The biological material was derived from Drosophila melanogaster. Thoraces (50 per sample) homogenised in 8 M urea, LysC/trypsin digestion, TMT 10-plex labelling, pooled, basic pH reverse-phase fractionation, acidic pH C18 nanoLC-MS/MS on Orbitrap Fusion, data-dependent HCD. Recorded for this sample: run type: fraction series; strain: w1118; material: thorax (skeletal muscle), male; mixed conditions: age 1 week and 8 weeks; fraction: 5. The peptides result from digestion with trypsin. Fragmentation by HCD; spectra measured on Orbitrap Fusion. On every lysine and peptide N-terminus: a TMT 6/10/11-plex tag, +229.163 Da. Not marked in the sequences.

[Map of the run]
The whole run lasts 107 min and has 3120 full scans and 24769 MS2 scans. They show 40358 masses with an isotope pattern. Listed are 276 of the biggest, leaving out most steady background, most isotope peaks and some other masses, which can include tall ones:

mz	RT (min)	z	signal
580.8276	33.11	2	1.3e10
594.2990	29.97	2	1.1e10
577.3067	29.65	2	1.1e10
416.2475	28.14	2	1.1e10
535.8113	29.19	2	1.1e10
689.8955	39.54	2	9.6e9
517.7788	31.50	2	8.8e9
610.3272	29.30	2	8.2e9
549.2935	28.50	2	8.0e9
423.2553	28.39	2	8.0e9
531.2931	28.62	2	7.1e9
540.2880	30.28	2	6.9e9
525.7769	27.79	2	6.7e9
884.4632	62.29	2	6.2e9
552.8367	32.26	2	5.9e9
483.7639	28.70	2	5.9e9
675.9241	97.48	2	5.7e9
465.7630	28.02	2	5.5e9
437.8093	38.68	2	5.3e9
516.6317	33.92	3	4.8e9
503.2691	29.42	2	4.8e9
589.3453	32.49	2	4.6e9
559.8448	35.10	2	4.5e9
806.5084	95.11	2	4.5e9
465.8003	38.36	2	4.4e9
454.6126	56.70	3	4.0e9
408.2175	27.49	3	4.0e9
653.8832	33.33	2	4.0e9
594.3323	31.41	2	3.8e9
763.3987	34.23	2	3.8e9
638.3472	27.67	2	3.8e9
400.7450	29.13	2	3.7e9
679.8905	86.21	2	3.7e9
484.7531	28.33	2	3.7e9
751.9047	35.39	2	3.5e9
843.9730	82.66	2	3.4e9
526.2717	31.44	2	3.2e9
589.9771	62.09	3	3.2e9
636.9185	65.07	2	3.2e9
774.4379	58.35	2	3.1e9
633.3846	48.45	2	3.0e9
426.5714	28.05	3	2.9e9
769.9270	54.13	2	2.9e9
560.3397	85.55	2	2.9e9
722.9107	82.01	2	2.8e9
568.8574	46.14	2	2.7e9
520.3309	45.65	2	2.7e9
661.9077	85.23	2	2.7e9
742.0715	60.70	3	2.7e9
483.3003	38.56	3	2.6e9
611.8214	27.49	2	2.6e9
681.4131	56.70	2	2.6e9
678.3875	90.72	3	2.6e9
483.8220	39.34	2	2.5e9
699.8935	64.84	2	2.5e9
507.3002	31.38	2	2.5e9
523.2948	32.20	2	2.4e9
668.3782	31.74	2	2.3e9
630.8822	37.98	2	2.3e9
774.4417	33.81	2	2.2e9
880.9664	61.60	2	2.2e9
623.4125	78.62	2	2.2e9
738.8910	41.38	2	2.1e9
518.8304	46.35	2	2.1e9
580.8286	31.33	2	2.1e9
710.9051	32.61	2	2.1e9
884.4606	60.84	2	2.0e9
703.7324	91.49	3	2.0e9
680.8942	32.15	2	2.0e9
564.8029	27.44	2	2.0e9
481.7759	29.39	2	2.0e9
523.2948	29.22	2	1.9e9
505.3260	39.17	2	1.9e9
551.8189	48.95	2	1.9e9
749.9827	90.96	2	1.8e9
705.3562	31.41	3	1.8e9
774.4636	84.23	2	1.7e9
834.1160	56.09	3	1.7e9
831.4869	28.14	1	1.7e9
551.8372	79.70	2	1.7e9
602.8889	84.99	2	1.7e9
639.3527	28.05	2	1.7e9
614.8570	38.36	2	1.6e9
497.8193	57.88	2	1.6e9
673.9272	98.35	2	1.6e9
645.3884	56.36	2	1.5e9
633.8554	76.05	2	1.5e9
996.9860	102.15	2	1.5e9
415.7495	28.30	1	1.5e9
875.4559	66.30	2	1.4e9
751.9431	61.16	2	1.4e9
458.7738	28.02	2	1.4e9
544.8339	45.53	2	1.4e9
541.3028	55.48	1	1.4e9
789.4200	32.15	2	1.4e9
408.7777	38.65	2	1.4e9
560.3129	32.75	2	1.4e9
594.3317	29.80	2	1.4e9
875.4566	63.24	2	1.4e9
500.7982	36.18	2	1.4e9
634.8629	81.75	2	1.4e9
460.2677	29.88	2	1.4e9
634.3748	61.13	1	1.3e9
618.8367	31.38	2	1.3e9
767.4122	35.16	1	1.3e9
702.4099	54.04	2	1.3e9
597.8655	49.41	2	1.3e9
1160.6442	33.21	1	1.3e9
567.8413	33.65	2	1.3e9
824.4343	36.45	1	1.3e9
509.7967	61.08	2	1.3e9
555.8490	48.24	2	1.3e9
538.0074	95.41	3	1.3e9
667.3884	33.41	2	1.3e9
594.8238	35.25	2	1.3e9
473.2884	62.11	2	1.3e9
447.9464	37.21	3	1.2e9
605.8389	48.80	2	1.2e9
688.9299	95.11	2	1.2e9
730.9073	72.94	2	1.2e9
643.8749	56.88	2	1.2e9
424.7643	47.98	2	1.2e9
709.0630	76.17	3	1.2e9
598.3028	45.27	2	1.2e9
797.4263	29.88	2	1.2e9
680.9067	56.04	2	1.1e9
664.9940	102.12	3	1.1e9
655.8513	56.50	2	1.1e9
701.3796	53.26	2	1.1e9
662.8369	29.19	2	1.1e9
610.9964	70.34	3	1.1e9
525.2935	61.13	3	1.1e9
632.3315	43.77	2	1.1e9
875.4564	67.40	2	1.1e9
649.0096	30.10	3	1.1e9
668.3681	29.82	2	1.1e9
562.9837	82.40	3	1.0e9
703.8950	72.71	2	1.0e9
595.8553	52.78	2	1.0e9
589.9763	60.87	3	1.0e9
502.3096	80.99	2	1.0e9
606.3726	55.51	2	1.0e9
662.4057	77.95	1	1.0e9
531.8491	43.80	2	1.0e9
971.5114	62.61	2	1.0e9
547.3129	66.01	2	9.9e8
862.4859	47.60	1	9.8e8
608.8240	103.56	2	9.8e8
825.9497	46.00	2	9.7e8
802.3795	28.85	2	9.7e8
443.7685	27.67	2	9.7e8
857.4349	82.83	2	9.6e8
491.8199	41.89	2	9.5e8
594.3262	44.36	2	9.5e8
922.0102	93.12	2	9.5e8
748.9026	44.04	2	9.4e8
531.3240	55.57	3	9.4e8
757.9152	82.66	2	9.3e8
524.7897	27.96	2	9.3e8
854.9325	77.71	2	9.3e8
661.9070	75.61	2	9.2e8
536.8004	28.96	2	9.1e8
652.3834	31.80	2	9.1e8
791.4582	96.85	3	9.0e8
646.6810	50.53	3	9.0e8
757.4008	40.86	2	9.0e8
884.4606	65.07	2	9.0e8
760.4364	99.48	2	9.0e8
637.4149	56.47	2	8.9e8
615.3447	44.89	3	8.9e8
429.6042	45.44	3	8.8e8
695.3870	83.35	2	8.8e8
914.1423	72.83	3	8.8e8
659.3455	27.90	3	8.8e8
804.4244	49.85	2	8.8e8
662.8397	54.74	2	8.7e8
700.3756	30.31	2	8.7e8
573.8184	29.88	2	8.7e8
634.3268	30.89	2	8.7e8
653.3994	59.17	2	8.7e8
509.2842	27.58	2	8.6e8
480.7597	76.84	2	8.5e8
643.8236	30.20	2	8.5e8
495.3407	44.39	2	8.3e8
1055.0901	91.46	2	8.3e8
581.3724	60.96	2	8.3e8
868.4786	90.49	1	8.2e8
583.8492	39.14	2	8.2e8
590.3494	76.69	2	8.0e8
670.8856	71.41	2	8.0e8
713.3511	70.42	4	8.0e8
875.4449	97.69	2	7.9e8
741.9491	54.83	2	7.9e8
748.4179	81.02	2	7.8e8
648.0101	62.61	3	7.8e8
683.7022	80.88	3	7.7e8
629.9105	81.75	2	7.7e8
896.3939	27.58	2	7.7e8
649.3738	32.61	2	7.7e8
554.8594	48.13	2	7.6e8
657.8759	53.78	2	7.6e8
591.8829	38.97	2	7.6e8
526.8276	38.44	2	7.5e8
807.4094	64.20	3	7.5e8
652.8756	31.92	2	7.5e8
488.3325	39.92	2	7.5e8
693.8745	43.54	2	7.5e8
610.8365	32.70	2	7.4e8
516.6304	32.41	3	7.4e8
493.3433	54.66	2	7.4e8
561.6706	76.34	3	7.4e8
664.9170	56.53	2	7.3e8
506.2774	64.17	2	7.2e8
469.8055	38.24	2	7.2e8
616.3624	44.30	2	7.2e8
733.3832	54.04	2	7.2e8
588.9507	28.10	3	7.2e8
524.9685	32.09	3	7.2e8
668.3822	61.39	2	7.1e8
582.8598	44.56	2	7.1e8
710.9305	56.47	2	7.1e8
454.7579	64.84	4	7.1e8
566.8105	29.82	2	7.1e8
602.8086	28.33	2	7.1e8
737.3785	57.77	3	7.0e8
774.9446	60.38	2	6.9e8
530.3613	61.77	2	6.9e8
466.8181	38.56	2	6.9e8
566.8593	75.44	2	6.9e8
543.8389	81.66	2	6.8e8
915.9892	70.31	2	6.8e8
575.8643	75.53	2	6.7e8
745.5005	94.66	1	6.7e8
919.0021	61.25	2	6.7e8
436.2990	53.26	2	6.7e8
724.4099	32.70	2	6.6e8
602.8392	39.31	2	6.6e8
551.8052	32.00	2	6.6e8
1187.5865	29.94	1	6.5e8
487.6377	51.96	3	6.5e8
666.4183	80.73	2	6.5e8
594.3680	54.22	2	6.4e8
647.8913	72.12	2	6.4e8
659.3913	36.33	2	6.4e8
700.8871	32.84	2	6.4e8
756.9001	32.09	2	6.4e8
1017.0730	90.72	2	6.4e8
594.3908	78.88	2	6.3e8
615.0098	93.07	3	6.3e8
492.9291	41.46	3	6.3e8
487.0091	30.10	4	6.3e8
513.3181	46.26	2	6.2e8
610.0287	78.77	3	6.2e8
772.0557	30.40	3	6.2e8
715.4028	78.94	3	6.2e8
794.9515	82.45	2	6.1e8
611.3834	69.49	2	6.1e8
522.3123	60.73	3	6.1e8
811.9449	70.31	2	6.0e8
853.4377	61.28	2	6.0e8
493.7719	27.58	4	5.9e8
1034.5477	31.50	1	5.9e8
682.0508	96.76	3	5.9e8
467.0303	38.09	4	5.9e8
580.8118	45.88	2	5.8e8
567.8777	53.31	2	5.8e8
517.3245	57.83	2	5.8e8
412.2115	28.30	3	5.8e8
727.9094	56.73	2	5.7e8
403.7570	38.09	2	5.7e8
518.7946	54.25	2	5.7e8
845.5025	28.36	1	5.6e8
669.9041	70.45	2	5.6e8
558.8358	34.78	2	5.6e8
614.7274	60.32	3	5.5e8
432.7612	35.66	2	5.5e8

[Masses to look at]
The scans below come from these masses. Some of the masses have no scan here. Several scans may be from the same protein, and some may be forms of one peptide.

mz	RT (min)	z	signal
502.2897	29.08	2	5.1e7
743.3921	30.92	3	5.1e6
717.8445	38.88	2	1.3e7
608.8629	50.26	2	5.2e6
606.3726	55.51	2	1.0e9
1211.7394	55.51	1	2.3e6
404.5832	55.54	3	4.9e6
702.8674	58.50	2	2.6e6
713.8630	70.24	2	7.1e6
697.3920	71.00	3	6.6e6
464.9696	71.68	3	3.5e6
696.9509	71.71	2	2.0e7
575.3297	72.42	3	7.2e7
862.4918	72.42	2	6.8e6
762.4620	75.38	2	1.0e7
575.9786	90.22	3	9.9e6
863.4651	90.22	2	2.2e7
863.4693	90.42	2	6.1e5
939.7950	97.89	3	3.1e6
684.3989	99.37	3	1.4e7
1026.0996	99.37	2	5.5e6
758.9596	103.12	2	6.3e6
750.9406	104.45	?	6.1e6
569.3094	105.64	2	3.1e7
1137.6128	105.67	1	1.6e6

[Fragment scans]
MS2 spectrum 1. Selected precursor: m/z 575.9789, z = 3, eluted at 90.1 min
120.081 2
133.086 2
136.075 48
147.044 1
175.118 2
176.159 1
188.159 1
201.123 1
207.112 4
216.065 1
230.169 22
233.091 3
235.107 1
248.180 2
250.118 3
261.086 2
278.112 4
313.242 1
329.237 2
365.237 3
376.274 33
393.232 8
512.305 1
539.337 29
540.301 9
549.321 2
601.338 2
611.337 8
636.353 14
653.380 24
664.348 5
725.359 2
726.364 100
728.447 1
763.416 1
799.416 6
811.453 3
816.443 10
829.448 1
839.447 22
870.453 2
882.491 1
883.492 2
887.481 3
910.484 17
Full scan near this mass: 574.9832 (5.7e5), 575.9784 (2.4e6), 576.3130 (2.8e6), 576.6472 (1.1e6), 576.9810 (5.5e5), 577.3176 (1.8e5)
Candidates:
- YFADIAYNYK: 0.99
Protein: Protein henna (Hn, P17276)
Assigned peaks: 726.364 = b4; 136.075 = imm Y; 376.274 = y1; 539.337 = y2; 653.380 = y3; 839.447 = b5; 230.169 = intact tag; 910.484 = b6; 636.353 = y3-NH3; 816.443 = y4; 540.301 = b2; 611.337 = b3; 393.232 = b1; 799.416 = y4-NH3; 207.112 = internal-AY-CO; 278.112 = internal-YN; 811.453 = a5; 365.237 = a1; 887.481 = y5; 250.118 = internal-YN-CO; 870.453 = y5-NH3; 120.081 = imm F; 882.491 = a6; 512.305 = a2; 235.107 = internal-AY

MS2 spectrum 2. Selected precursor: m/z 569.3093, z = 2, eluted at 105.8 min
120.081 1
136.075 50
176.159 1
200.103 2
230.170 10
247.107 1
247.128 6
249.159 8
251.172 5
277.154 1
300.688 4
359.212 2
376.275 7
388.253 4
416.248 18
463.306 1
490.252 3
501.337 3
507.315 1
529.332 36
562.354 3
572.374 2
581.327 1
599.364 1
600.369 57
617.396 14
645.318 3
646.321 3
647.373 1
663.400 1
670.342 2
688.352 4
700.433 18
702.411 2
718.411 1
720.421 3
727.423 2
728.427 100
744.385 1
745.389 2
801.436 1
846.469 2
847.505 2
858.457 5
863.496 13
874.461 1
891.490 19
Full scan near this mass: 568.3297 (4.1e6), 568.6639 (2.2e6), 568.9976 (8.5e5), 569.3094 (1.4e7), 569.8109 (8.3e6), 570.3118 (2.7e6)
Candidates:
- WLAQYID: 0.85
Protein: small monomeric GTPase (Sar1, Q9VD29)
Assigned peaks: 728.427 = b4; 600.369 = b3; 136.075 = imm Y; 529.332 = b2; 891.490 = b5; 700.433 = a4; 416.248 = b1; 863.496 = a5; 230.170 = intact tag; 249.159 = internal-YI-CO; 247.128 = y2; 388.253 = a1; 501.337 = a2; 572.374 = a3; 200.103 = internal-AQ; 874.461 = b5-NH3; 277.154 = internal-YI

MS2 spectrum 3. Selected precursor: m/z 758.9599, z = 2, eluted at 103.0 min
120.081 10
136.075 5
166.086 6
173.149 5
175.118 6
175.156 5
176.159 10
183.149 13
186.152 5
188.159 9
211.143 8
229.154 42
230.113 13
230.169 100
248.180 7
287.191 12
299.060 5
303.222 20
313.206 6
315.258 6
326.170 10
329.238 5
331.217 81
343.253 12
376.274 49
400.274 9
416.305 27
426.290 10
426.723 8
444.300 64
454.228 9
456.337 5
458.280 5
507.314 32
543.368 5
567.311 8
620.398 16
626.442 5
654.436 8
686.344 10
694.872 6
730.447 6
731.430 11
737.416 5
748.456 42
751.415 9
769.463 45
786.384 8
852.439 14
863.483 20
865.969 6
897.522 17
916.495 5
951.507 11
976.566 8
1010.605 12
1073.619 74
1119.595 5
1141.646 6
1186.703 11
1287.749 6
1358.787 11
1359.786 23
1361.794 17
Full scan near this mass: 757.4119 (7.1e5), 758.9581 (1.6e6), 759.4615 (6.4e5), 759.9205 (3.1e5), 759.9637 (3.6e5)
Candidates:
- TLPLDQLMK: 0.99
Protein: Secretory 24AB, isoform A (Sec24AB, A1Z813)
Assigned peaks: 230.169 = intact tag; 331.217 = b1; 1073.619 = y7; 444.300 = b2; 376.274 = y1; 769.463 = b5; 748.456 = y4; 507.314 = y2; 416.305 = a2; 863.483 = y5; 303.222 = a1; 897.522 = b6; 620.398 = y3; 183.149 = internal-LP-CO; 1010.605 = b7; 731.430 = y4-NH3; 1186.703 = y8; 326.170 = internal-PLD; 426.290 = b2-H2O; 454.228 = internal-PLDQ; 567.311 = internal-PLDQL; 654.436 = b4; 211.143 = internal-LP; 976.566 = y6; 730.447 = y4-H2O; 1141.646 = b8; 626.442 = a4

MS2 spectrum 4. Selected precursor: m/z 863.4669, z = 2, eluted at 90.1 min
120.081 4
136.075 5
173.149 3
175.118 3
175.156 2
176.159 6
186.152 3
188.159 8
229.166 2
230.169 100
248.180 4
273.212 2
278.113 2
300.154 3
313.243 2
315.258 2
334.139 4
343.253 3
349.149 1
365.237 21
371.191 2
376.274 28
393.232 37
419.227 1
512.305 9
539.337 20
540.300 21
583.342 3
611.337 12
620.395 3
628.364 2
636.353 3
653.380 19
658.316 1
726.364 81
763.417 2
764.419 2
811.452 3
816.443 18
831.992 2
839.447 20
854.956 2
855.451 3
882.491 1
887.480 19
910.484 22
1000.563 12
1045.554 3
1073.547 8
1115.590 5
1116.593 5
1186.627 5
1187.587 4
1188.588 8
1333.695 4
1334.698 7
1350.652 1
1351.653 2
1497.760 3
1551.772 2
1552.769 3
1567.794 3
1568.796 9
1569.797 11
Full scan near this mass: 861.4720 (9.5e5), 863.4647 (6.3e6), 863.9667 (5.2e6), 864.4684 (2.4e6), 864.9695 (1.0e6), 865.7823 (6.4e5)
Same neutral mass as scan 1, in a different charge state and at about the same time. Shared peaks include that scan's b4, b5, b6, y1, y2, y3, y4 and y5.
Candidates:
- YFADIAYNYK: 0.99
Protein: Protein henna (Hn, P17276)
Assigned peaks: 230.169 = intact tag; 726.364 = b4; 393.232 = b1; 376.274 = y1; 910.484 = b6; 540.300 = b2; 365.237 = a1; 839.447 = b5; 539.337 = y2; 653.380 = y3; 887.480 = y5; 816.443 = y4; 1000.563 = y6; 611.337 = b3; 512.305 = a2; 1073.547 = b7; 1116.593 = y7 isotope; 1115.590 = y7; 136.075 = imm Y; 1186.627 = y8; 334.139 = internal-FAD; 1333.695 = y9; 1187.587 = b8; 120.081 = imm F; 583.342 = a3; 811.452 = a5; 855.451 = parent-NH3 2+ isotope; 636.353 = y3-NH3; 300.154 = internal-ADI; 1045.554 = a7; 854.956 = parent-NH3 2+; 1351.653 = b9 isotope; 278.113 = internal-YN; 371.191 = internal-ADIA; 1350.652 = b9; 882.491 = a6; 349.149 = internal-AYN

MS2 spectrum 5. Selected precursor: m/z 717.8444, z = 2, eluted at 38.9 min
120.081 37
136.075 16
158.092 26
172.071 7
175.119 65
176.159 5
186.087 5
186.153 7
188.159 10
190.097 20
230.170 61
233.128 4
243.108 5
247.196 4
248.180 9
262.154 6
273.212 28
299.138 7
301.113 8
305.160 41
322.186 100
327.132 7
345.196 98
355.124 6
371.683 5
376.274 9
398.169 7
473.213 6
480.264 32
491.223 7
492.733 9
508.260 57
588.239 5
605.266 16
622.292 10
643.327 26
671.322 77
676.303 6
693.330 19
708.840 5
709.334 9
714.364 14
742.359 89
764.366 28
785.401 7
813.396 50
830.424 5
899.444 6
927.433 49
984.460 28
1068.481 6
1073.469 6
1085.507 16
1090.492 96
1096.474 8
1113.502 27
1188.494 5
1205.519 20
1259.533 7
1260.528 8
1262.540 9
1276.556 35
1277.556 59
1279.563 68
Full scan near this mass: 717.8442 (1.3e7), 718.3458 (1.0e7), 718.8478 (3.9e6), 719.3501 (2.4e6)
Candidates:
- DYYAANGEFR: 0.99
Protein: Dolichyl-diphosphooligosaccharide--protein glycosyltransferase subunit STT3A (CG1518-RA, B3DN57)
Assigned peaks: 322.186 = y2; 345.196 = b1; 1090.492 = y9; 742.359 = b4; 671.322 = b3; 175.119 = y1; 230.170 = intact tag; 508.260 = b2; 813.396 = b5; 927.433 = b6; 305.160 = y2-NH3; 120.081 = imm F; 480.264 = a2; 984.460 = b7; 764.366 = y7; 1113.502 = b8; 643.327 = a3; 158.092 = y1-NH3; 693.330 = y6; 605.266 = y5-NH3; 1085.507 = a8; 136.075 = imm Y; 714.364 = a4; 622.292 = y5; 709.334 = parent-NH3 2+; 1096.474 = b8-NH3; 301.113 = internal-NGE; 172.071 = internal-NG; 785.401 = a5; 398.169 = internal-YYA; 327.132 = internal-YY; 491.223 = y4-NH3; 299.138 = internal-YY-CO; 676.303 = y6-NH3; 1073.469 = y9-NH3; 899.444 = a6; 708.840 = parent-H2O 2+; 186.087 = internal-AN; 243.108 = internal-ANG

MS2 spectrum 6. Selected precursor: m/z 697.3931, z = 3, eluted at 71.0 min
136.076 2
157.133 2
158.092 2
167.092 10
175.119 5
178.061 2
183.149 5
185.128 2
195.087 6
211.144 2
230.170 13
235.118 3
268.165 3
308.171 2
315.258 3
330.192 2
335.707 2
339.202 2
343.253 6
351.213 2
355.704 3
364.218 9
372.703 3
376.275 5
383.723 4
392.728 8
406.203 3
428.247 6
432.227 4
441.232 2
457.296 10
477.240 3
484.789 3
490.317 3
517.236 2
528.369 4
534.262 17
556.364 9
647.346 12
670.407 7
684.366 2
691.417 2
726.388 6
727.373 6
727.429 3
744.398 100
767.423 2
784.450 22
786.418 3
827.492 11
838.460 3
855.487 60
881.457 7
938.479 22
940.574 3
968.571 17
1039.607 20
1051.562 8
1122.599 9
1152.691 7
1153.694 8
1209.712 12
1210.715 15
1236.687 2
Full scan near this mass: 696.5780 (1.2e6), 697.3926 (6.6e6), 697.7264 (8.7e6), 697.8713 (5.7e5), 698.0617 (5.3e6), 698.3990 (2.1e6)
Candidates:
- LNVNGGAIALGHPLGASGSR: 0.99
Protein: HL08109p (Acaa, Q9VL70)
Assigned peaks: 744.398 = y8; 855.487 = b7; 784.450 = b6; 938.479 = y10; 1039.607 = b9; 968.571 = b8; 534.262 = y6; 1210.715 = b11 isotope; 230.170 = intact tag; 1209.712 = b11; 647.346 = y7; 827.492 = a7; 167.092 = internal-GH-CO; 457.296 = b2; 556.364 = b3; 1122.599 = y12; 1051.562 = y11; 1153.694 = b10 isotope; 881.457 = y9; 670.407 = b4; 1152.691 = b10; 343.253 = b1; 727.373 = y8-NH3; 195.087 = internal-GH; 726.388 = y8-H2O; 183.149 = internal-PL-CO; 175.119 = y1; 528.369 = a3; 432.227 = y9-H2O 2+; 838.460 = b7-NH3; 235.118 = internal-HP; 372.703 = y8 2+; 315.258 = a1; 268.165 = internal-PLG; 727.429 = b5; 406.203 = y4; 477.240 = y5; 940.574 = a8; 767.423 = b6-NH3; 339.202 = internal-PLGA; 441.232 = y9 2+; 185.128 = internal-AI; 157.133 = internal-AI-CO; 308.171 = internal-LGH; 211.144 = internal-PL; 517.236 = y6-NH3; 158.092 = y1-NH3

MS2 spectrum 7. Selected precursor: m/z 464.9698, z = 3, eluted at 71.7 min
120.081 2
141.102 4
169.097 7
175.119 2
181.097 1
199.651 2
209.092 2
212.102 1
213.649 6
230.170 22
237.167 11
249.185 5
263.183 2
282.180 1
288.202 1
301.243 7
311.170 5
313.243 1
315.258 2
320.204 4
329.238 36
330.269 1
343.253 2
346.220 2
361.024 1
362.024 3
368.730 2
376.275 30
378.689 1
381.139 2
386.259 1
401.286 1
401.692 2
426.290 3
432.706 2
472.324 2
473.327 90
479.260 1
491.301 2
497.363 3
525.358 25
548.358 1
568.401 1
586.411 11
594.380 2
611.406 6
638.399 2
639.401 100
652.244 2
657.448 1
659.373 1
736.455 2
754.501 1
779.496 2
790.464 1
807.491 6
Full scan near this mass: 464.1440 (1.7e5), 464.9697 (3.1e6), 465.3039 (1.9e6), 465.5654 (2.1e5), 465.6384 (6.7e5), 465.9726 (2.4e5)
Candidates:
- VPVNPALPK: 0.99
Protein: Probable aminoacyl tRNA synthase complex-interacting multifunctional protein 2 (AIMP2, Q9VUR3)
Assigned peaks: 639.401 = b4; 473.327 = y2; 329.238 = b1; 376.275 = y1; 525.358 = b3; 230.170 = intact tag; 237.167 = y2 2+; 586.411 = y3; 169.097 = internal-PA; 301.243 = a1; 807.491 = b6; 611.406 = a4; 311.170 = internal-PVN; 141.102 = internal-PA-CO; 497.363 = a3; 426.290 = b2; 779.496 = a6; 736.455 = b5; 657.448 = y4; 568.401 = y3-H2O; 479.260 = internal-PVNPA; 790.464 = b6-NH3; 212.102 = internal-NP; 282.180 = internal-PAL; 754.501 = y5

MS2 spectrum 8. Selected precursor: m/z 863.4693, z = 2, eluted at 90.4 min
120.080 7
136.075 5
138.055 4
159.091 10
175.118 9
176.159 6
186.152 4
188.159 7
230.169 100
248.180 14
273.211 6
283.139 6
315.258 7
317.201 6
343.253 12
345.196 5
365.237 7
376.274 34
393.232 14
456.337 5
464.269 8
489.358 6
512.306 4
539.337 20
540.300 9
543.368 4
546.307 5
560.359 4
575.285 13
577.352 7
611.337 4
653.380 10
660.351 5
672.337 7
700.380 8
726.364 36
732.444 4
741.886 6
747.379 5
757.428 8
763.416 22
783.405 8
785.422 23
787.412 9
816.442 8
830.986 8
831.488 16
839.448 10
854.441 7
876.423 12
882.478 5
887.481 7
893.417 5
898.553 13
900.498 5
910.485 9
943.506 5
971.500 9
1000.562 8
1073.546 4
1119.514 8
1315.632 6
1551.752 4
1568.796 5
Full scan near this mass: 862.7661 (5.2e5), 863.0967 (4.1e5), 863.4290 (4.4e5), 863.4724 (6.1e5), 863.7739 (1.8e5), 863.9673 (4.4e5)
The same precursor as scan 4 and at about the same time. Recurring here: scan 4's b6, b7, y1, y2, y3, y4, y5 and y6.
Candidates:
- YFADIAYNYK: 0.90
Protein: Protein henna (Hn, P17276)
Assigned peaks: 230.169 = intact tag; 726.364 = b4; 376.274 = y1; 539.337 = y2; 393.232 = b1; 653.380 = y3; 839.448 = b5; 540.300 = b2; 910.485 = b6; 816.442 = y4; 1000.562 = y6; 120.080 = imm F; 887.481 = y5; 365.237 = a1; 136.075 = imm Y; 611.337 = b3; 1073.546 = b7; 512.306 = a2

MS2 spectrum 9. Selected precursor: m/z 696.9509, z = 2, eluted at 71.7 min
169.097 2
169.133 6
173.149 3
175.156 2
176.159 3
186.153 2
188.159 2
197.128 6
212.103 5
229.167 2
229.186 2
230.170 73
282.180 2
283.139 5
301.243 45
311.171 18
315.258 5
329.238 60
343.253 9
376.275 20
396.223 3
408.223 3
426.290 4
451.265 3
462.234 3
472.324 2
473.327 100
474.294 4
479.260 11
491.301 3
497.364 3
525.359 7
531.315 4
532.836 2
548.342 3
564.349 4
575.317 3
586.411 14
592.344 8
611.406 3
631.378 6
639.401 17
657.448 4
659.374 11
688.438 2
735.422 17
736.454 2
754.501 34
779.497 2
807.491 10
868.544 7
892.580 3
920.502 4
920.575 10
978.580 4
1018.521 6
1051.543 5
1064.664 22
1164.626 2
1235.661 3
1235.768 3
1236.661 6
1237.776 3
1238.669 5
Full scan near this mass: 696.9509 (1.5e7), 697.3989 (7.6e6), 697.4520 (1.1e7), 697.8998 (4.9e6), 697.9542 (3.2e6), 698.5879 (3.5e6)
Same neutral mass as scan 7, at another charge and at about the same time. Recurring here: that scan's b4, b5, b6, y1, y2, y3, y4 and y5.
Candidates:
- VPVNPALPK: 0.99
Protein: Probable aminoacyl tRNA synthase complex-interacting multifunctional protein 2 (AIMP2, Q9VUR3)
Assigned peaks: 473.327 = y2; 230.170 = intact tag; 329.238 = b1; 301.243 = a1; 754.501 = y5; 1064.664 = y8; 376.275 = y1; 311.171 = internal-PVN; 639.401 = b4; 586.411 = y3; 479.260 = internal-PVNPA; 920.575 = b7; 807.491 = b6; 592.344 = internal-PVNPAL; 868.544 = y6; 525.359 = b3; 197.128 = internal-PV; 169.133 = internal-PV-CO; 212.103 = internal-NP; 283.139 = internal-NPA; 657.448 = y4; 426.290 = b2; 497.364 = a3; 611.406 = a4; 396.223 = internal-NPAL; 892.580 = a7; 408.223 = internal-PVNP; 779.497 = a6; 282.180 = internal-PAL; 169.097 = internal-PA; 688.438 = parent-NH3 2+; 532.836 = y8 2+; 736.454 = b5
Probable second peptide in the scan: LMGQPFDK [z=2] - 474.294 = b2; 491.301 = y2; 531.315 = b3; 659.374 = b4; 735.422 = y4; 920.502 = y6; 1018.521 = b7; 1051.543 = y7

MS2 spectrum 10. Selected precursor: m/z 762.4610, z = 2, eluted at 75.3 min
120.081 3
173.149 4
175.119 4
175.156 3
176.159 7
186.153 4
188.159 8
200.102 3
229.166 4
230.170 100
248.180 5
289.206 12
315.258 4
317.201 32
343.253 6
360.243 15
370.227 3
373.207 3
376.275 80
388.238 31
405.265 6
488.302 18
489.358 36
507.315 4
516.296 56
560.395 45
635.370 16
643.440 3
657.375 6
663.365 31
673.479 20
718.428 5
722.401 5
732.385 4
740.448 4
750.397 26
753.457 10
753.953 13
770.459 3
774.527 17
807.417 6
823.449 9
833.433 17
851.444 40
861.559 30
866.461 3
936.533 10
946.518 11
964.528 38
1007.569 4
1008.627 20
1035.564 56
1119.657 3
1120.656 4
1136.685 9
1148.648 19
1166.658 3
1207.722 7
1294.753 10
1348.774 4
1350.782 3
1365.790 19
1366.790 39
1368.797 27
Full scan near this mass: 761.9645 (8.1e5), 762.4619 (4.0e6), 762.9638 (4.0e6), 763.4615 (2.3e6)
Candidates:
- SAQFSTLAIK: 0.99
Protein: UDP-N-acetylglucosamine--peptide N-acetylglucosaminyltransferase 110 kDa subunit (sxc, Q7KJA9)
Assigned peaks: 230.170 = intact tag; 376.275 = y1; 516.296 = b3; 1035.564 = b8; 560.395 = y3; 851.444 = b6; 964.528 = b7; 489.358 = y2; 317.201 = b1; 388.238 = b2; 663.365 = b4; 861.559 = y6; 750.397 = b5; 673.479 = y4; 1008.627 = y7; 1148.648 = b9; 488.302 = a3; 774.527 = y5; 833.433 = b6-H2O; 635.370 = a4; 360.243 = a2; 753.953 = parent-NH3 2+; 289.206 = a1; 946.518 = b7-H2O; 936.533 = a7; 753.457 = parent-H2O 2+; 1136.685 = y8; 823.449 = a6; 1207.722 = y9; 722.401 = a5; 732.385 = b5-H2O; 1120.656 = a9; 1007.569 = a8; 370.227 = b2-H2O; 200.102 = internal-AQ; 373.207 = internal-STLA; 1119.657 = y8-NH3; 120.081 = imm F

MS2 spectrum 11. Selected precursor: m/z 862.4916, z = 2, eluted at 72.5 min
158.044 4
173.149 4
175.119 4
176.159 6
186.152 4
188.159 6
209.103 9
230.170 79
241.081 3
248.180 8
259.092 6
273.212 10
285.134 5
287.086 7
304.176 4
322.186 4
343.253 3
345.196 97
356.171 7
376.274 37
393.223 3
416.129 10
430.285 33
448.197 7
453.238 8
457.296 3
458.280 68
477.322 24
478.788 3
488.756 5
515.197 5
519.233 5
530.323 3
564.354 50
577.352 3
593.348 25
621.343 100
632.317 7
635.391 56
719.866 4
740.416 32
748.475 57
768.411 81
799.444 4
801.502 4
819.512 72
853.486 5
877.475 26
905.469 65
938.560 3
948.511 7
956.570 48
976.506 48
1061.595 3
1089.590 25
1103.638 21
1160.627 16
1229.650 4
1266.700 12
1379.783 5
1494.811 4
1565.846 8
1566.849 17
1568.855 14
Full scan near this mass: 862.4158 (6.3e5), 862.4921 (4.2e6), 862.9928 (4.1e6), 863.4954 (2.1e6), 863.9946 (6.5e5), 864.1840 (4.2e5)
Candidates:
- DIYFHALASTK: 0.99
Protein: Protein yellow (yellow-c, Q9VJQ3)
Assigned peaks: 621.343 = b3; 345.196 = b1; 768.411 = b4; 230.170 = intact tag; 819.512 = y6; 458.280 = b2; 905.469 = b5; 748.475 = y5; 635.391 = y4; 564.354 = y3; 976.506 = b6; 956.570 = y7; 376.274 = y1; 430.285 = a2; 740.416 = a4; 877.475 = a5; 593.348 = a3; 1089.590 = b7; 477.322 = y2; 1103.638 = y8; 1160.627 = b8; 1266.700 = y9; 209.103 = internal-HA; 453.238 = b5 2+; 356.171 = internal-FHA; 948.511 = a6; 448.197 = internal-YFH; 285.134 = internal-FH; 853.486 = parent-H2O 2+; 1379.783 = y10; 488.756 = b6 2+; 519.233 = internal-YFHA; 322.186 = internal-HAL; 801.502 = y6-H2O; 1229.650 = b9-H2O; 393.223 = internal-HALA; 1061.595 = a7; 938.560 = y7-H2O; 478.788 = y7 2+

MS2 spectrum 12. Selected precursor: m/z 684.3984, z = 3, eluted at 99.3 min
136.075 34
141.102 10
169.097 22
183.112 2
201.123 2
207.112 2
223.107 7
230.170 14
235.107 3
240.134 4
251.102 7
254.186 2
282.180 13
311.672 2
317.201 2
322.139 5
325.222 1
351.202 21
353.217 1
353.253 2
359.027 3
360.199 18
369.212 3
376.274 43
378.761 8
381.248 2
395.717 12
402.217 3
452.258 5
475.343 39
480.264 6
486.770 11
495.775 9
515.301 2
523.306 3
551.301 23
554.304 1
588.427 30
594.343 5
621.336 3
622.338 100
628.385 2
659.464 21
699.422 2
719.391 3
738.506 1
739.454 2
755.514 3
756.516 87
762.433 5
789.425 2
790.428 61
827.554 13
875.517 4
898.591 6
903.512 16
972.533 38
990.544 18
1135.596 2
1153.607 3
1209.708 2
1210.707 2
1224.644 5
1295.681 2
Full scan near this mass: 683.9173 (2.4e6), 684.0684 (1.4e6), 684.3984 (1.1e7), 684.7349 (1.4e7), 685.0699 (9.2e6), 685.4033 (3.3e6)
Candidates:
- SYAAPAISYAAPALVK: 0.99
Protein: Cuticle protein 16.5-like (CG13504, Q9W287)
Assigned peaks: 622.338 = b4; 756.516 = y5; 790.428 = b6; 376.274 = y1; 475.343 = y2; 972.533 = b8-H2O; 136.075 = imm Y; 588.427 = y3; 551.301 = b3; 169.097 = internal-AP; 659.464 = y4; 990.544 = b8; 903.512 = b7; 230.170 = intact tag; 827.554 = y6; 282.180 = internal-PAI; 141.102 = internal-AP-CO; 378.761 = y5 2+; 251.102 = internal-SY; 223.107 = internal-SY-CO; 898.591 = y7; 480.264 = b2; 762.433 = a6; 322.139 = internal-SYA; 1224.644 = b10; 594.343 = a4; 875.517 = a7; 240.134 = internal-AAP; 719.391 = b5; 235.107 = internal-YA; 369.212 = internal-PAIS; 523.306 = a3; 1153.607 = b9; 317.201 = b1; 1135.596 = b9-H2O; 183.112 = internal-IS-H2O; 1295.681 = b11; 207.112 = internal-YA-CO; 201.123 = internal-IS; 381.248 = internal-PALV; 353.217 = internal-APAI

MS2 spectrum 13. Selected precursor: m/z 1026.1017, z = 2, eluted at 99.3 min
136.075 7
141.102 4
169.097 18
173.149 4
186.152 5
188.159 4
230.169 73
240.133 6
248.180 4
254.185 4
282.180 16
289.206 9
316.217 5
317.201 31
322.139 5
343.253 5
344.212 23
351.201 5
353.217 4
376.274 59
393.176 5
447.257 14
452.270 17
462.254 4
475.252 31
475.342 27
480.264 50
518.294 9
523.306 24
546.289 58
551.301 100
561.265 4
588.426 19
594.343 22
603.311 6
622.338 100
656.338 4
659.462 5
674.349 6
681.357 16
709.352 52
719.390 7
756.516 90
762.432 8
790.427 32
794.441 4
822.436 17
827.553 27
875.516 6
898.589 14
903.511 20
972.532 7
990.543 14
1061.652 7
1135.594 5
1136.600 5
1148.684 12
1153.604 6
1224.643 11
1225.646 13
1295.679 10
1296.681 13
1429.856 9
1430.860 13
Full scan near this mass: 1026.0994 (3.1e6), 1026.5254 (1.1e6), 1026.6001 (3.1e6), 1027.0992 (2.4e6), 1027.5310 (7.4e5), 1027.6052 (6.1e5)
Same neutral mass as scan 12, at another charge and at about the same time. Shared peaks include that scan's b11, y1, y2, y3, y4, y5, y6 and y7.
Candidates:
- SYAAPAISYAAPALVK: 0.99
Protein: Cuticle protein 16.5-like (CG13504, Q9W287)
Assigned peaks: 551.301 = b3; 622.338 = b4; 756.516 = y5; 230.169 = intact tag; 376.274 = y1; 480.264 = b2; 790.427 = b6; 317.201 = b1; 475.342 = y2; 827.553 = y6; 523.306 = a3; 594.343 = a4; 903.511 = b7; 588.426 = y3; 169.097 = internal-AP; 452.270 = a2; 282.180 = internal-PAI; 898.589 = y7; 990.543 = b8; 1430.860 = y12 isotope; 1225.646 = b10 isotope; 1296.681 = b11 isotope; 1148.684 = y9; 1224.643 = b10; 1295.679 = b11; 289.206 = a1; 1429.856 = y12; 762.432 = a6; 719.390 = b5; 136.075 = imm Y; 1061.652 = y8; 972.532 = b8-H2O; 1153.604 = b9; 875.516 = a7; 240.133 = internal-AAP; 603.311 = internal-PAISYA; 322.139 = internal-SYA; 1136.600 = b9-H2O isotope; 1135.594 = b9-H2O; 659.462 = y4; 393.176 = internal-SYAA; 462.254 = b2-H2O; 353.217 = internal-APAI; 141.102 = internal-AP-CO

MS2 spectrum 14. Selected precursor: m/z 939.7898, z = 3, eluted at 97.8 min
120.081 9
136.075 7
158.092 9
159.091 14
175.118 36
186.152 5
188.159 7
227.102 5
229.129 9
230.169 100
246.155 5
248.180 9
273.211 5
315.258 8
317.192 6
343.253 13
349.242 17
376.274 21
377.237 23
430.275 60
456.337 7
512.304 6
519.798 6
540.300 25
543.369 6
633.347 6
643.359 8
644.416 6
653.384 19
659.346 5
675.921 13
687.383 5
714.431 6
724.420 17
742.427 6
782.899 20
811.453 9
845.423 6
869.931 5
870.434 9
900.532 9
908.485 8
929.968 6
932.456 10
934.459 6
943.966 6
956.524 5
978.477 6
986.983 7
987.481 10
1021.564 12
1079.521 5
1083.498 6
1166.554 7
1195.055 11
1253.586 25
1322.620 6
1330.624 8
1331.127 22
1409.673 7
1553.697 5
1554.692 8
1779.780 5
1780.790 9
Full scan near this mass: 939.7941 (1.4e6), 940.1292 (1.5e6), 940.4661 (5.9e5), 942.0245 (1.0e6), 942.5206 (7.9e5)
Candidates:
- FYLASARPEGQDSSFSWNDLAAR: 0.90
Protein: Methionine--tRNA ligase, cytoplasmic (MetRS, A1ZBE9)
Assigned peaks: 230.169 = intact tag; 430.275 = y4; 175.118 = y1; 540.300 = b2; 1253.586 = y11; 377.237 = b1; 782.899 = b12 2+; 653.384 = b3; 724.420 = b4; 349.242 = a1; 159.091 = imm W; 1021.564 = b7-NH3; 987.481 = b16 2+ isotope; 932.456 = y8; 811.453 = b5; 1780.790 = y16 isotope; 120.081 = imm F; 870.434 = b14 2+ isotope; 158.092 = y1-NH3; 229.129 = y2-NH3; 1554.692 = y14 isotope; 136.075 = imm Y; 986.983 = b16 2+; 1166.554 = y10; 845.423 = y7; 934.459 = b15-H2O 2+; 317.192 = y3; 519.798 = b7 2+; 512.304 = a2; 659.346 = y6; 1079.521 = y9; 227.102 = internal-PE; 1779.780 = y16; 246.155 = y2; 1553.697 = y14; 869.931 = b14 2+

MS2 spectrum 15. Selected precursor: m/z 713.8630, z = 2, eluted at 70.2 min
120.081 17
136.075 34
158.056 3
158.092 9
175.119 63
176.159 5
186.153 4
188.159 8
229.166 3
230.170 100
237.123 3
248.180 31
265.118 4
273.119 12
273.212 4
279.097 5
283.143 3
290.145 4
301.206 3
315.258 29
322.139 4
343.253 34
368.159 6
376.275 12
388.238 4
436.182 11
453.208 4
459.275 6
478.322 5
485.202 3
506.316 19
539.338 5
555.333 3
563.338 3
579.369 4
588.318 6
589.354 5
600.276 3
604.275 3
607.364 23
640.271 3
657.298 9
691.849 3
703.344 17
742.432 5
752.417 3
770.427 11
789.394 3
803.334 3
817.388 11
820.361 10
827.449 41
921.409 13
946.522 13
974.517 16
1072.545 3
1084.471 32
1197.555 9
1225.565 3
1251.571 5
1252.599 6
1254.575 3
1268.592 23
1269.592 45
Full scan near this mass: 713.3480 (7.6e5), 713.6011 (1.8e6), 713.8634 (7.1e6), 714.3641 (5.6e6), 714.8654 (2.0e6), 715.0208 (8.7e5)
Candidates:
- IYTYGFYDR: 0.99
Protein: No-mechanoreceptor potential A long isoform (nompA, Q9BMD5)
Assigned peaks: 230.170 = intact tag; 175.119 = y1; 827.449 = b5; 136.075 = imm Y; 343.253 = b1; 1084.471 = y8; 315.258 = a1; 607.364 = b3; 506.316 = b2; 120.081 = imm F; 974.517 = b6; 921.409 = y7; 946.522 = a6; 273.119 = y2-NH3; 436.182 = y3-NH3; 770.427 = b4; 820.361 = y6; 158.092 = y1-NH3; 657.298 = y5; 1252.599 = b8; 368.159 = internal-YGF; 589.354 = b3-H2O; 742.432 = a4; 478.322 = a2; 279.097 = internal-YD; 265.118 = internal-YT; 579.369 = a3; 453.208 = y3; 290.145 = y2; 322.139 = internal-TYG; 237.123 = internal-YT-CO; 485.202 = internal-YTYG; 640.271 = y5-NH3; 803.334 = y6-NH3; 752.417 = b4-H2O; 600.276 = y4

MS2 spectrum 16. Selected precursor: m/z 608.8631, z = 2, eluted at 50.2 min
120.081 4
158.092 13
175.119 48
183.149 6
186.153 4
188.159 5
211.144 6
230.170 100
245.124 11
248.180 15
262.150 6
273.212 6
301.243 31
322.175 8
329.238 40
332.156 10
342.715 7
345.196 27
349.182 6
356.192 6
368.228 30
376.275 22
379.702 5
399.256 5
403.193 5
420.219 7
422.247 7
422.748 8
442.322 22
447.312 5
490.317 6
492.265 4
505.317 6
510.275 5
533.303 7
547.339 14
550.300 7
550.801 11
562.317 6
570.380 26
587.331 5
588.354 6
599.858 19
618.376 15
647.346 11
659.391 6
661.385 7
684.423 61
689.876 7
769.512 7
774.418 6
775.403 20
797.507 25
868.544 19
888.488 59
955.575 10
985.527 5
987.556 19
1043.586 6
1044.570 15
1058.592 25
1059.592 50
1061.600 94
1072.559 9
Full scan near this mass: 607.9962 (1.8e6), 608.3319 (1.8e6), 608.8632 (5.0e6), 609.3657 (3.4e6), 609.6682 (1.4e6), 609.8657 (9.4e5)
Candidates:
- VLQNLASSR: 0.99
Protein: GH15286p (CT17296, Q9VBE6)
Assigned peaks: 230.170 = intact tag; 684.423 = b4; 888.488 = y8; 175.119 = y1; 329.238 = b1; 301.243 = a1; 570.380 = b3; 797.507 = b5; 442.322 = b2; 775.403 = y7; 868.544 = b6; 599.858 = parent-H2O 2+; 158.092 = y1-NH3; 647.346 = y6; 245.124 = y2-NH3; 955.575 = b7; 332.156 = y3-NH3; 769.512 = a5; 533.303 = y5; 420.219 = y4; 356.192 = internal-LQN; 349.182 = y3; 262.150 = y2; 403.193 = y4-NH3

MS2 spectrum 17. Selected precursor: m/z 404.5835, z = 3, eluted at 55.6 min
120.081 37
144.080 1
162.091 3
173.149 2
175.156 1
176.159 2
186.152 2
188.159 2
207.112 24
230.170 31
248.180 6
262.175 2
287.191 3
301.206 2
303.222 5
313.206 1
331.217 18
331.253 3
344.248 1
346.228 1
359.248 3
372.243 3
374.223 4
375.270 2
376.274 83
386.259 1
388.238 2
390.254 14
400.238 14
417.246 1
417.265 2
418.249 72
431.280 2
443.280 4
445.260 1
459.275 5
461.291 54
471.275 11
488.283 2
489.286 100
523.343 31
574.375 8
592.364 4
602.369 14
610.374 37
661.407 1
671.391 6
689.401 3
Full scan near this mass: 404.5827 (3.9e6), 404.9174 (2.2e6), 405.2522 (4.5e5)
Candidates:
- TSAISFK: 0.99
Protein: Fatty acid-binding protein, muscle (fabp, Q8INK3)
Assigned peaks: 489.286 = b3; 376.274 = y1; 418.249 = b2; 461.291 = a3; 120.081 = imm F; 610.374 = y3; 523.343 = y2; 230.170 = intact tag; 331.217 = b1; 602.369 = b4; 400.238 = b2-H2O; 390.254 = a2; 471.275 = b3-H2O; 574.375 = a4; 671.391 = b5-H2O; 303.222 = a1; 592.364 = y3-H2O; 689.401 = b5; 359.248 = y1-NH3; 262.175 = y2 2+; 661.407 = a5

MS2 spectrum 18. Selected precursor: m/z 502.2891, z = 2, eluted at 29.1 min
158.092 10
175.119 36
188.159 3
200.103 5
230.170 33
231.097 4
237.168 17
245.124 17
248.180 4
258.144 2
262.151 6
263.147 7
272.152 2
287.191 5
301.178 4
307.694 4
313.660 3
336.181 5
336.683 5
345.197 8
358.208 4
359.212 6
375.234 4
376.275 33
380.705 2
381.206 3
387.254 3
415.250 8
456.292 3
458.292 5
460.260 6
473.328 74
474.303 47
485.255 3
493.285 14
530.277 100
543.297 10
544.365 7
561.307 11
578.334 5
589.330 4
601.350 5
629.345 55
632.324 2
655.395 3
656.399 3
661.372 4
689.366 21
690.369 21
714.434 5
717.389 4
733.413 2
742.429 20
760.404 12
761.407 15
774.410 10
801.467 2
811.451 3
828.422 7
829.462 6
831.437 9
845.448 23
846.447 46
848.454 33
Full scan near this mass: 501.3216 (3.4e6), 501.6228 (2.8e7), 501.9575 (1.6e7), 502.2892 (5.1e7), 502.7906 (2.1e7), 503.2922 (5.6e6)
Candidates:
- GQDVISR: 0.99
Protein: beta-mannosidase (beta-Man, Q9VMY5)
Assigned peaks: 530.277 = b3; 629.345 = b4; 474.303 = y4; 175.119 = y1; 230.170 = intact tag; 742.429 = b5; 245.124 = y2-NH3; 493.285 = parent-H2O 2+; 158.092 = y1-NH3; 415.250 = b2; 262.151 = y2; 829.462 = b6; 714.434 = a5; 601.350 = a4; 287.191 = b1; 375.234 = y3; 589.330 = y5; 358.208 = y3-NH3; 717.389 = y6; 811.451 = b6-H2O; 456.292 = y4-H2O; 387.254 = a2; 801.467 = a6

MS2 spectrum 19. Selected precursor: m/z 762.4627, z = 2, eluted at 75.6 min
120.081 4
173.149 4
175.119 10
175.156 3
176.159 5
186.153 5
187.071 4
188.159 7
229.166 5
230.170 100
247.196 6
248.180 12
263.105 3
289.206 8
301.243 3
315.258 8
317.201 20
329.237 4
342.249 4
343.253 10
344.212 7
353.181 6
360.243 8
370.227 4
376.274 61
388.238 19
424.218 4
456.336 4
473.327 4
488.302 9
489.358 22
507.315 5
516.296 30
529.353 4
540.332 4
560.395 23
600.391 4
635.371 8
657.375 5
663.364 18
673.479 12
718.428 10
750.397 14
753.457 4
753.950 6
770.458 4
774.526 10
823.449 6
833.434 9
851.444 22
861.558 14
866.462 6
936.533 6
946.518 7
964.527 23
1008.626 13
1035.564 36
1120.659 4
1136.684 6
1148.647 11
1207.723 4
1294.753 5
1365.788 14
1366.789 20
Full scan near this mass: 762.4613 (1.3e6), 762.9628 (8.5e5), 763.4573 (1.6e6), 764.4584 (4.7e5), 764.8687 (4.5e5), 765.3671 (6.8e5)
The same precursor as scan 10 and at about the same time. Shared peaks include scan 10's y2, y3, y4, y5, y6, y7, y8 and y9.
Candidates:
- SAQFSTLAIK: 0.99
Protein: UDP-N-acetylglucosamine--peptide N-acetylglucosaminyltransferase 110 kDa subunit (sxc, Q7KJA9)
Assigned peaks: 230.170 = intact tag; 376.274 = y1; 1035.564 = b8; 516.296 = b3; 560.395 = y3; 964.527 = b7; 851.444 = b6; 489.358 = y2; 317.201 = b1; 388.238 = b2; 663.364 = b4; 750.397 = b5; 861.558 = y6; 1008.626 = y7; 673.479 = y4; 1148.647 = b9; 774.526 = y5; 488.302 = a3; 833.434 = b6-H2O; 635.371 = a4; 360.243 = a2; 289.206 = a1; 946.518 = b7-H2O; 823.449 = a6; 753.950 = parent-NH3 2+; 936.533 = a7; 1136.684 = y8; 120.081 = imm F; 1207.723 = y9; 370.227 = b2-H2O; 753.457 = parent-H2O 2+; 1120.659 = a9

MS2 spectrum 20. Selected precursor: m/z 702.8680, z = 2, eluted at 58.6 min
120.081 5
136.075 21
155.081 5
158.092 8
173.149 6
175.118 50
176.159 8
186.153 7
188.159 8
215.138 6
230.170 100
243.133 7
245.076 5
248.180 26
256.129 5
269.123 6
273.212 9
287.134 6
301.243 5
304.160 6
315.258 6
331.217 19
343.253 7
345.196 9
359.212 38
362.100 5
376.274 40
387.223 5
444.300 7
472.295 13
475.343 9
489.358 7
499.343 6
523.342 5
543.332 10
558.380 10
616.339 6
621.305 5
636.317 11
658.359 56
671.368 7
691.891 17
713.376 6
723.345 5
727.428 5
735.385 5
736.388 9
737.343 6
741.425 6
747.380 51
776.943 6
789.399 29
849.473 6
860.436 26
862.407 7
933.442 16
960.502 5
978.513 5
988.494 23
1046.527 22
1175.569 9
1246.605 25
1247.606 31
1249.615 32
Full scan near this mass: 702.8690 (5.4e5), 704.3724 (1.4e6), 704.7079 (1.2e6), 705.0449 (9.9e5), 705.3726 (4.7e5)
Candidates:
- EIADMAQLER: 0.99
Protein: GH16255p (jeb, Q95NU8)
Assigned peaks: 230.170 = intact tag; 658.359 = b4; 747.380 = y6; 175.118 = y1; 359.212 = b1; 789.399 = b5; 860.436 = b6; 988.494 = b7; 1046.527 = y9; 331.217 = a1; 933.442 = y8; 472.295 = b2; 543.332 = b3; 158.092 = y1-NH3; 862.407 = y7; 444.300 = a2; 243.133 = internal-LE; 215.138 = internal-LE-CO; 616.339 = y5; 304.160 = y2; 287.134 = y2-NH3; 960.502 = a7

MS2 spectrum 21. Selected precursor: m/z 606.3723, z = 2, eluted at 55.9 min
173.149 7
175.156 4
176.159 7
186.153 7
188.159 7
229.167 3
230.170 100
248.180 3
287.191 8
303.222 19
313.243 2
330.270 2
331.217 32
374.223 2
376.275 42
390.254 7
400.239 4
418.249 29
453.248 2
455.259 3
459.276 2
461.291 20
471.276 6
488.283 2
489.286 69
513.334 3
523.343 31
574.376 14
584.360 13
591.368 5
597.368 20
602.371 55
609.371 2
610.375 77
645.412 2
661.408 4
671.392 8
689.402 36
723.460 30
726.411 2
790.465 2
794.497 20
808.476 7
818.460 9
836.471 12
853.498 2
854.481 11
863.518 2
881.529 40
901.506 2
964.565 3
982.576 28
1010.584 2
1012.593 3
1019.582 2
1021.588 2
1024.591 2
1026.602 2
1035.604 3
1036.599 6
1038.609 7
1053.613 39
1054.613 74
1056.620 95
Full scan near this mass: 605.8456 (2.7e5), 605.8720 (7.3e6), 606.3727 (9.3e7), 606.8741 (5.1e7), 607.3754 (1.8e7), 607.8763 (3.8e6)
The same neutral mass as scan 17, in a different charge state and at about the same time. The peaks in common include scan 17's b1, b2, b3, b4, b5, y1, y2 and y3.
Candidates:
- TSAISFK: 0.99
Protein: Fatty acid-binding protein, muscle (fabp, Q8INK3)
Assigned peaks: 230.170 = intact tag; 610.375 = y3; 489.286 = b3; 602.371 = b4; 376.275 = y1; 881.529 = y6; 689.402 = b5; 331.217 = b1; 523.343 = y2; 723.460 = y4; 418.249 = b2; 597.368 = parent-H2O 2+; 461.291 = a3; 794.497 = y5; 303.222 = a1; 574.376 = a4; 584.360 = b4-H2O; 836.471 = b6; 818.460 = b6-H2O; 671.392 = b5-H2O; 390.254 = a2; 808.476 = a6; 471.276 = b3-H2O; 400.239 = b2-H2O; 661.408 = a5; 863.518 = y6-H2O

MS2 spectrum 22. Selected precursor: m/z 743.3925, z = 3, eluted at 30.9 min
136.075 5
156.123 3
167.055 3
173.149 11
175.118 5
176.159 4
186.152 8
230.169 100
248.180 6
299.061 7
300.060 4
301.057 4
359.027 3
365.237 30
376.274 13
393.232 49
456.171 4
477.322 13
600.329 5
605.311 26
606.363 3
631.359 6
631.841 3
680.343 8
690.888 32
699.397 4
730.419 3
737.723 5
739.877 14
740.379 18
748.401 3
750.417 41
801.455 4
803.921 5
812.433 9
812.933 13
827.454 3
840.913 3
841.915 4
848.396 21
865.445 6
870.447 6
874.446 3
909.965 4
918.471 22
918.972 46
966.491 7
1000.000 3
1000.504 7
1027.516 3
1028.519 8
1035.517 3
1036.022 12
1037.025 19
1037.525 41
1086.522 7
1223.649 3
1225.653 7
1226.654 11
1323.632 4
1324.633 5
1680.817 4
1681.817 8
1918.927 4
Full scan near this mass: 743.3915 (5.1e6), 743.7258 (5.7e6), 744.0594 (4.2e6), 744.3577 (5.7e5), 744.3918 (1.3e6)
Candidates:
- YPDQDGKTDGSETK: 0.99
Protein: Prolyl endopeptidase (Dmel\CG5355, Q9VKW5)
Assigned peaks: 230.169 = intact tag; 393.232 = b1; 918.972 = y13 2+ isotope; 750.417 = y5; 690.888 = y9 2+; 365.237 = a1; 605.311 = b3; 918.471 = y13 2+; 848.396 = b5; 740.379 = b9 2+ isotope; 739.877 = b9 2+; 477.322 = y2; 376.274 = y1; 812.933 = y11 2+ isotope; 812.433 = y11 2+; 966.491 = y7; 865.445 = y6; 631.359 = internal-DGKT; 870.447 = internal-PDQDGK; 136.075 = imm Y; 803.921 = y11-NH3 2+; 909.965 = y13-NH3 2+; 456.171 = internal-PDQD; 748.401 = y10 2+; 606.363 = y3; 631.841 = b7 2+

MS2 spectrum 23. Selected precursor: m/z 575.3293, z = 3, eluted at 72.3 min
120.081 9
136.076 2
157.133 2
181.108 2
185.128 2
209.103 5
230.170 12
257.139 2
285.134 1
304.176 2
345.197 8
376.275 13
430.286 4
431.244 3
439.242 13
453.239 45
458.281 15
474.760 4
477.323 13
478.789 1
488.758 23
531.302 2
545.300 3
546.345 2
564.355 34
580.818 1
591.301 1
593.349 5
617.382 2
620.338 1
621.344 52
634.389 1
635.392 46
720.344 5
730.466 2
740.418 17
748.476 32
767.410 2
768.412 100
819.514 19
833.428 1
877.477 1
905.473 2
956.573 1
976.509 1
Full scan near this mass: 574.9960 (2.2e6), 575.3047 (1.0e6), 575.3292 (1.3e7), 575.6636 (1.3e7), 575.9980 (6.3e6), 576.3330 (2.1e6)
Same neutral mass as scan 11, in a different charge state and at about the same time. Shared peaks include that scan's y1, y2, y3, y4, y5, y6, y7 and y7 2+.
Candidates:
- DIYFHALASTK: 0.99
Protein: Protein yellow (yellow-c, Q9VJQ3)
Assigned peaks: 768.412 = b4; 621.344 = b3; 635.392 = y4; 453.239 = b5 2+; 564.355 = y3; 748.476 = y5; 488.758 = b6 2+; 819.514 = y6; 740.418 = a4; 458.281 = b2; 376.275 = y1; 477.323 = y2; 230.170 = intact tag; 120.081 = imm F; 345.197 = b1; 593.349 = a3; 209.103 = internal-HA; 430.286 = a2; 545.300 = b7 2+; 905.473 = b5; 136.076 = imm Y; 617.382 = y4-H2O; 157.133 = internal-AL-CO; 185.128 = internal-AL; 181.108 = internal-HA-CO; 257.139 = internal-FH-CO; 730.466 = y5-H2O; 546.345 = y3-H2O; 877.477 = a5; 956.573 = y7; 580.818 = b8 2+; 285.134 = internal-FH; 478.789 = y7 2+; 976.509 = b6

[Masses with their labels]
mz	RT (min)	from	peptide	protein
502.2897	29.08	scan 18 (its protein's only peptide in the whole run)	GQDVISR	beta-Man (rests on one peptide)
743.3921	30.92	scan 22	YPDQDGKTDGSETK	Prolyl endopeptidase (Q9VKW5)
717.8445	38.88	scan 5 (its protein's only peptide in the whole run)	DYYAANGEFR	Dolichyl-diphosphooligosaccharide--protein glycosyltransferase subunit STT3A (B3DN57) (rests on one peptide)
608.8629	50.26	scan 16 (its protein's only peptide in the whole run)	VLQNLASSR	GH15286p (Q9VBE6) (rests on one peptide)
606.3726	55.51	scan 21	TSAISFK	fabp
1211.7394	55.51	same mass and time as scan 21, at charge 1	TSAISFK	fabp
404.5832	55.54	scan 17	TSAISFK	fabp
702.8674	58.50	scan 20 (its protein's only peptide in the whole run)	EIADMAQLER	jeb (rests on one peptide)
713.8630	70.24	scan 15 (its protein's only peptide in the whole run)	IYTYGFYDR	nompA (rests on one peptide)
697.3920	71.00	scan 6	LNVNGGAIALGHPLGASGSR	Acaa
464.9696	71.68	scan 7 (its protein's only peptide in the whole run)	VPVNPALPK	AIMP2 (rests on one peptide)
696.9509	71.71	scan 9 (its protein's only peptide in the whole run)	VPVNPALPK	AIMP2 (rests on one peptide)
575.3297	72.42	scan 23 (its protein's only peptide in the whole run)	DIYFHALASTK	yellow-c (rests on one peptide)
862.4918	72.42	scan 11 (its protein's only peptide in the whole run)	DIYFHALASTK	yellow-c (rests on one peptide)
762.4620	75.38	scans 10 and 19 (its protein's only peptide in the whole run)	SAQFSTLAIK	sxc (rests on one peptide)
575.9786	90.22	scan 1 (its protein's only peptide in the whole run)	YFADIAYNYK	Hn (rests on one peptide)
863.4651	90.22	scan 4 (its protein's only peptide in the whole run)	YFADIAYNYK	Hn (rests on one peptide)
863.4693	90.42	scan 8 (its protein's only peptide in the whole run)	YFADIAYNYK	Hn (rests on one peptide)
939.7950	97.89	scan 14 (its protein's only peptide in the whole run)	FYLASARPEGQDSSFSWNDLAAR	MetRS (rests on one peptide)
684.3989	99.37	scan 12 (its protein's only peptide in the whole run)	SYAAPAISYAAPALVK	Cuticle protein 16.5-like (Q9W287) (rests on one peptide)
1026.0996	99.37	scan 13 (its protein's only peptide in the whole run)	SYAAPAISYAAPALVK	Cuticle protein 16.5-like (Q9W287) (rests on one peptide)
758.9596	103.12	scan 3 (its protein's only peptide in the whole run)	TLPLDQLMK	Sec24AB (rests on one peptide)
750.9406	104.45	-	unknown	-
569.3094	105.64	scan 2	WLAQYID	Sar1
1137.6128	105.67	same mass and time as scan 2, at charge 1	WLAQYID	Sar1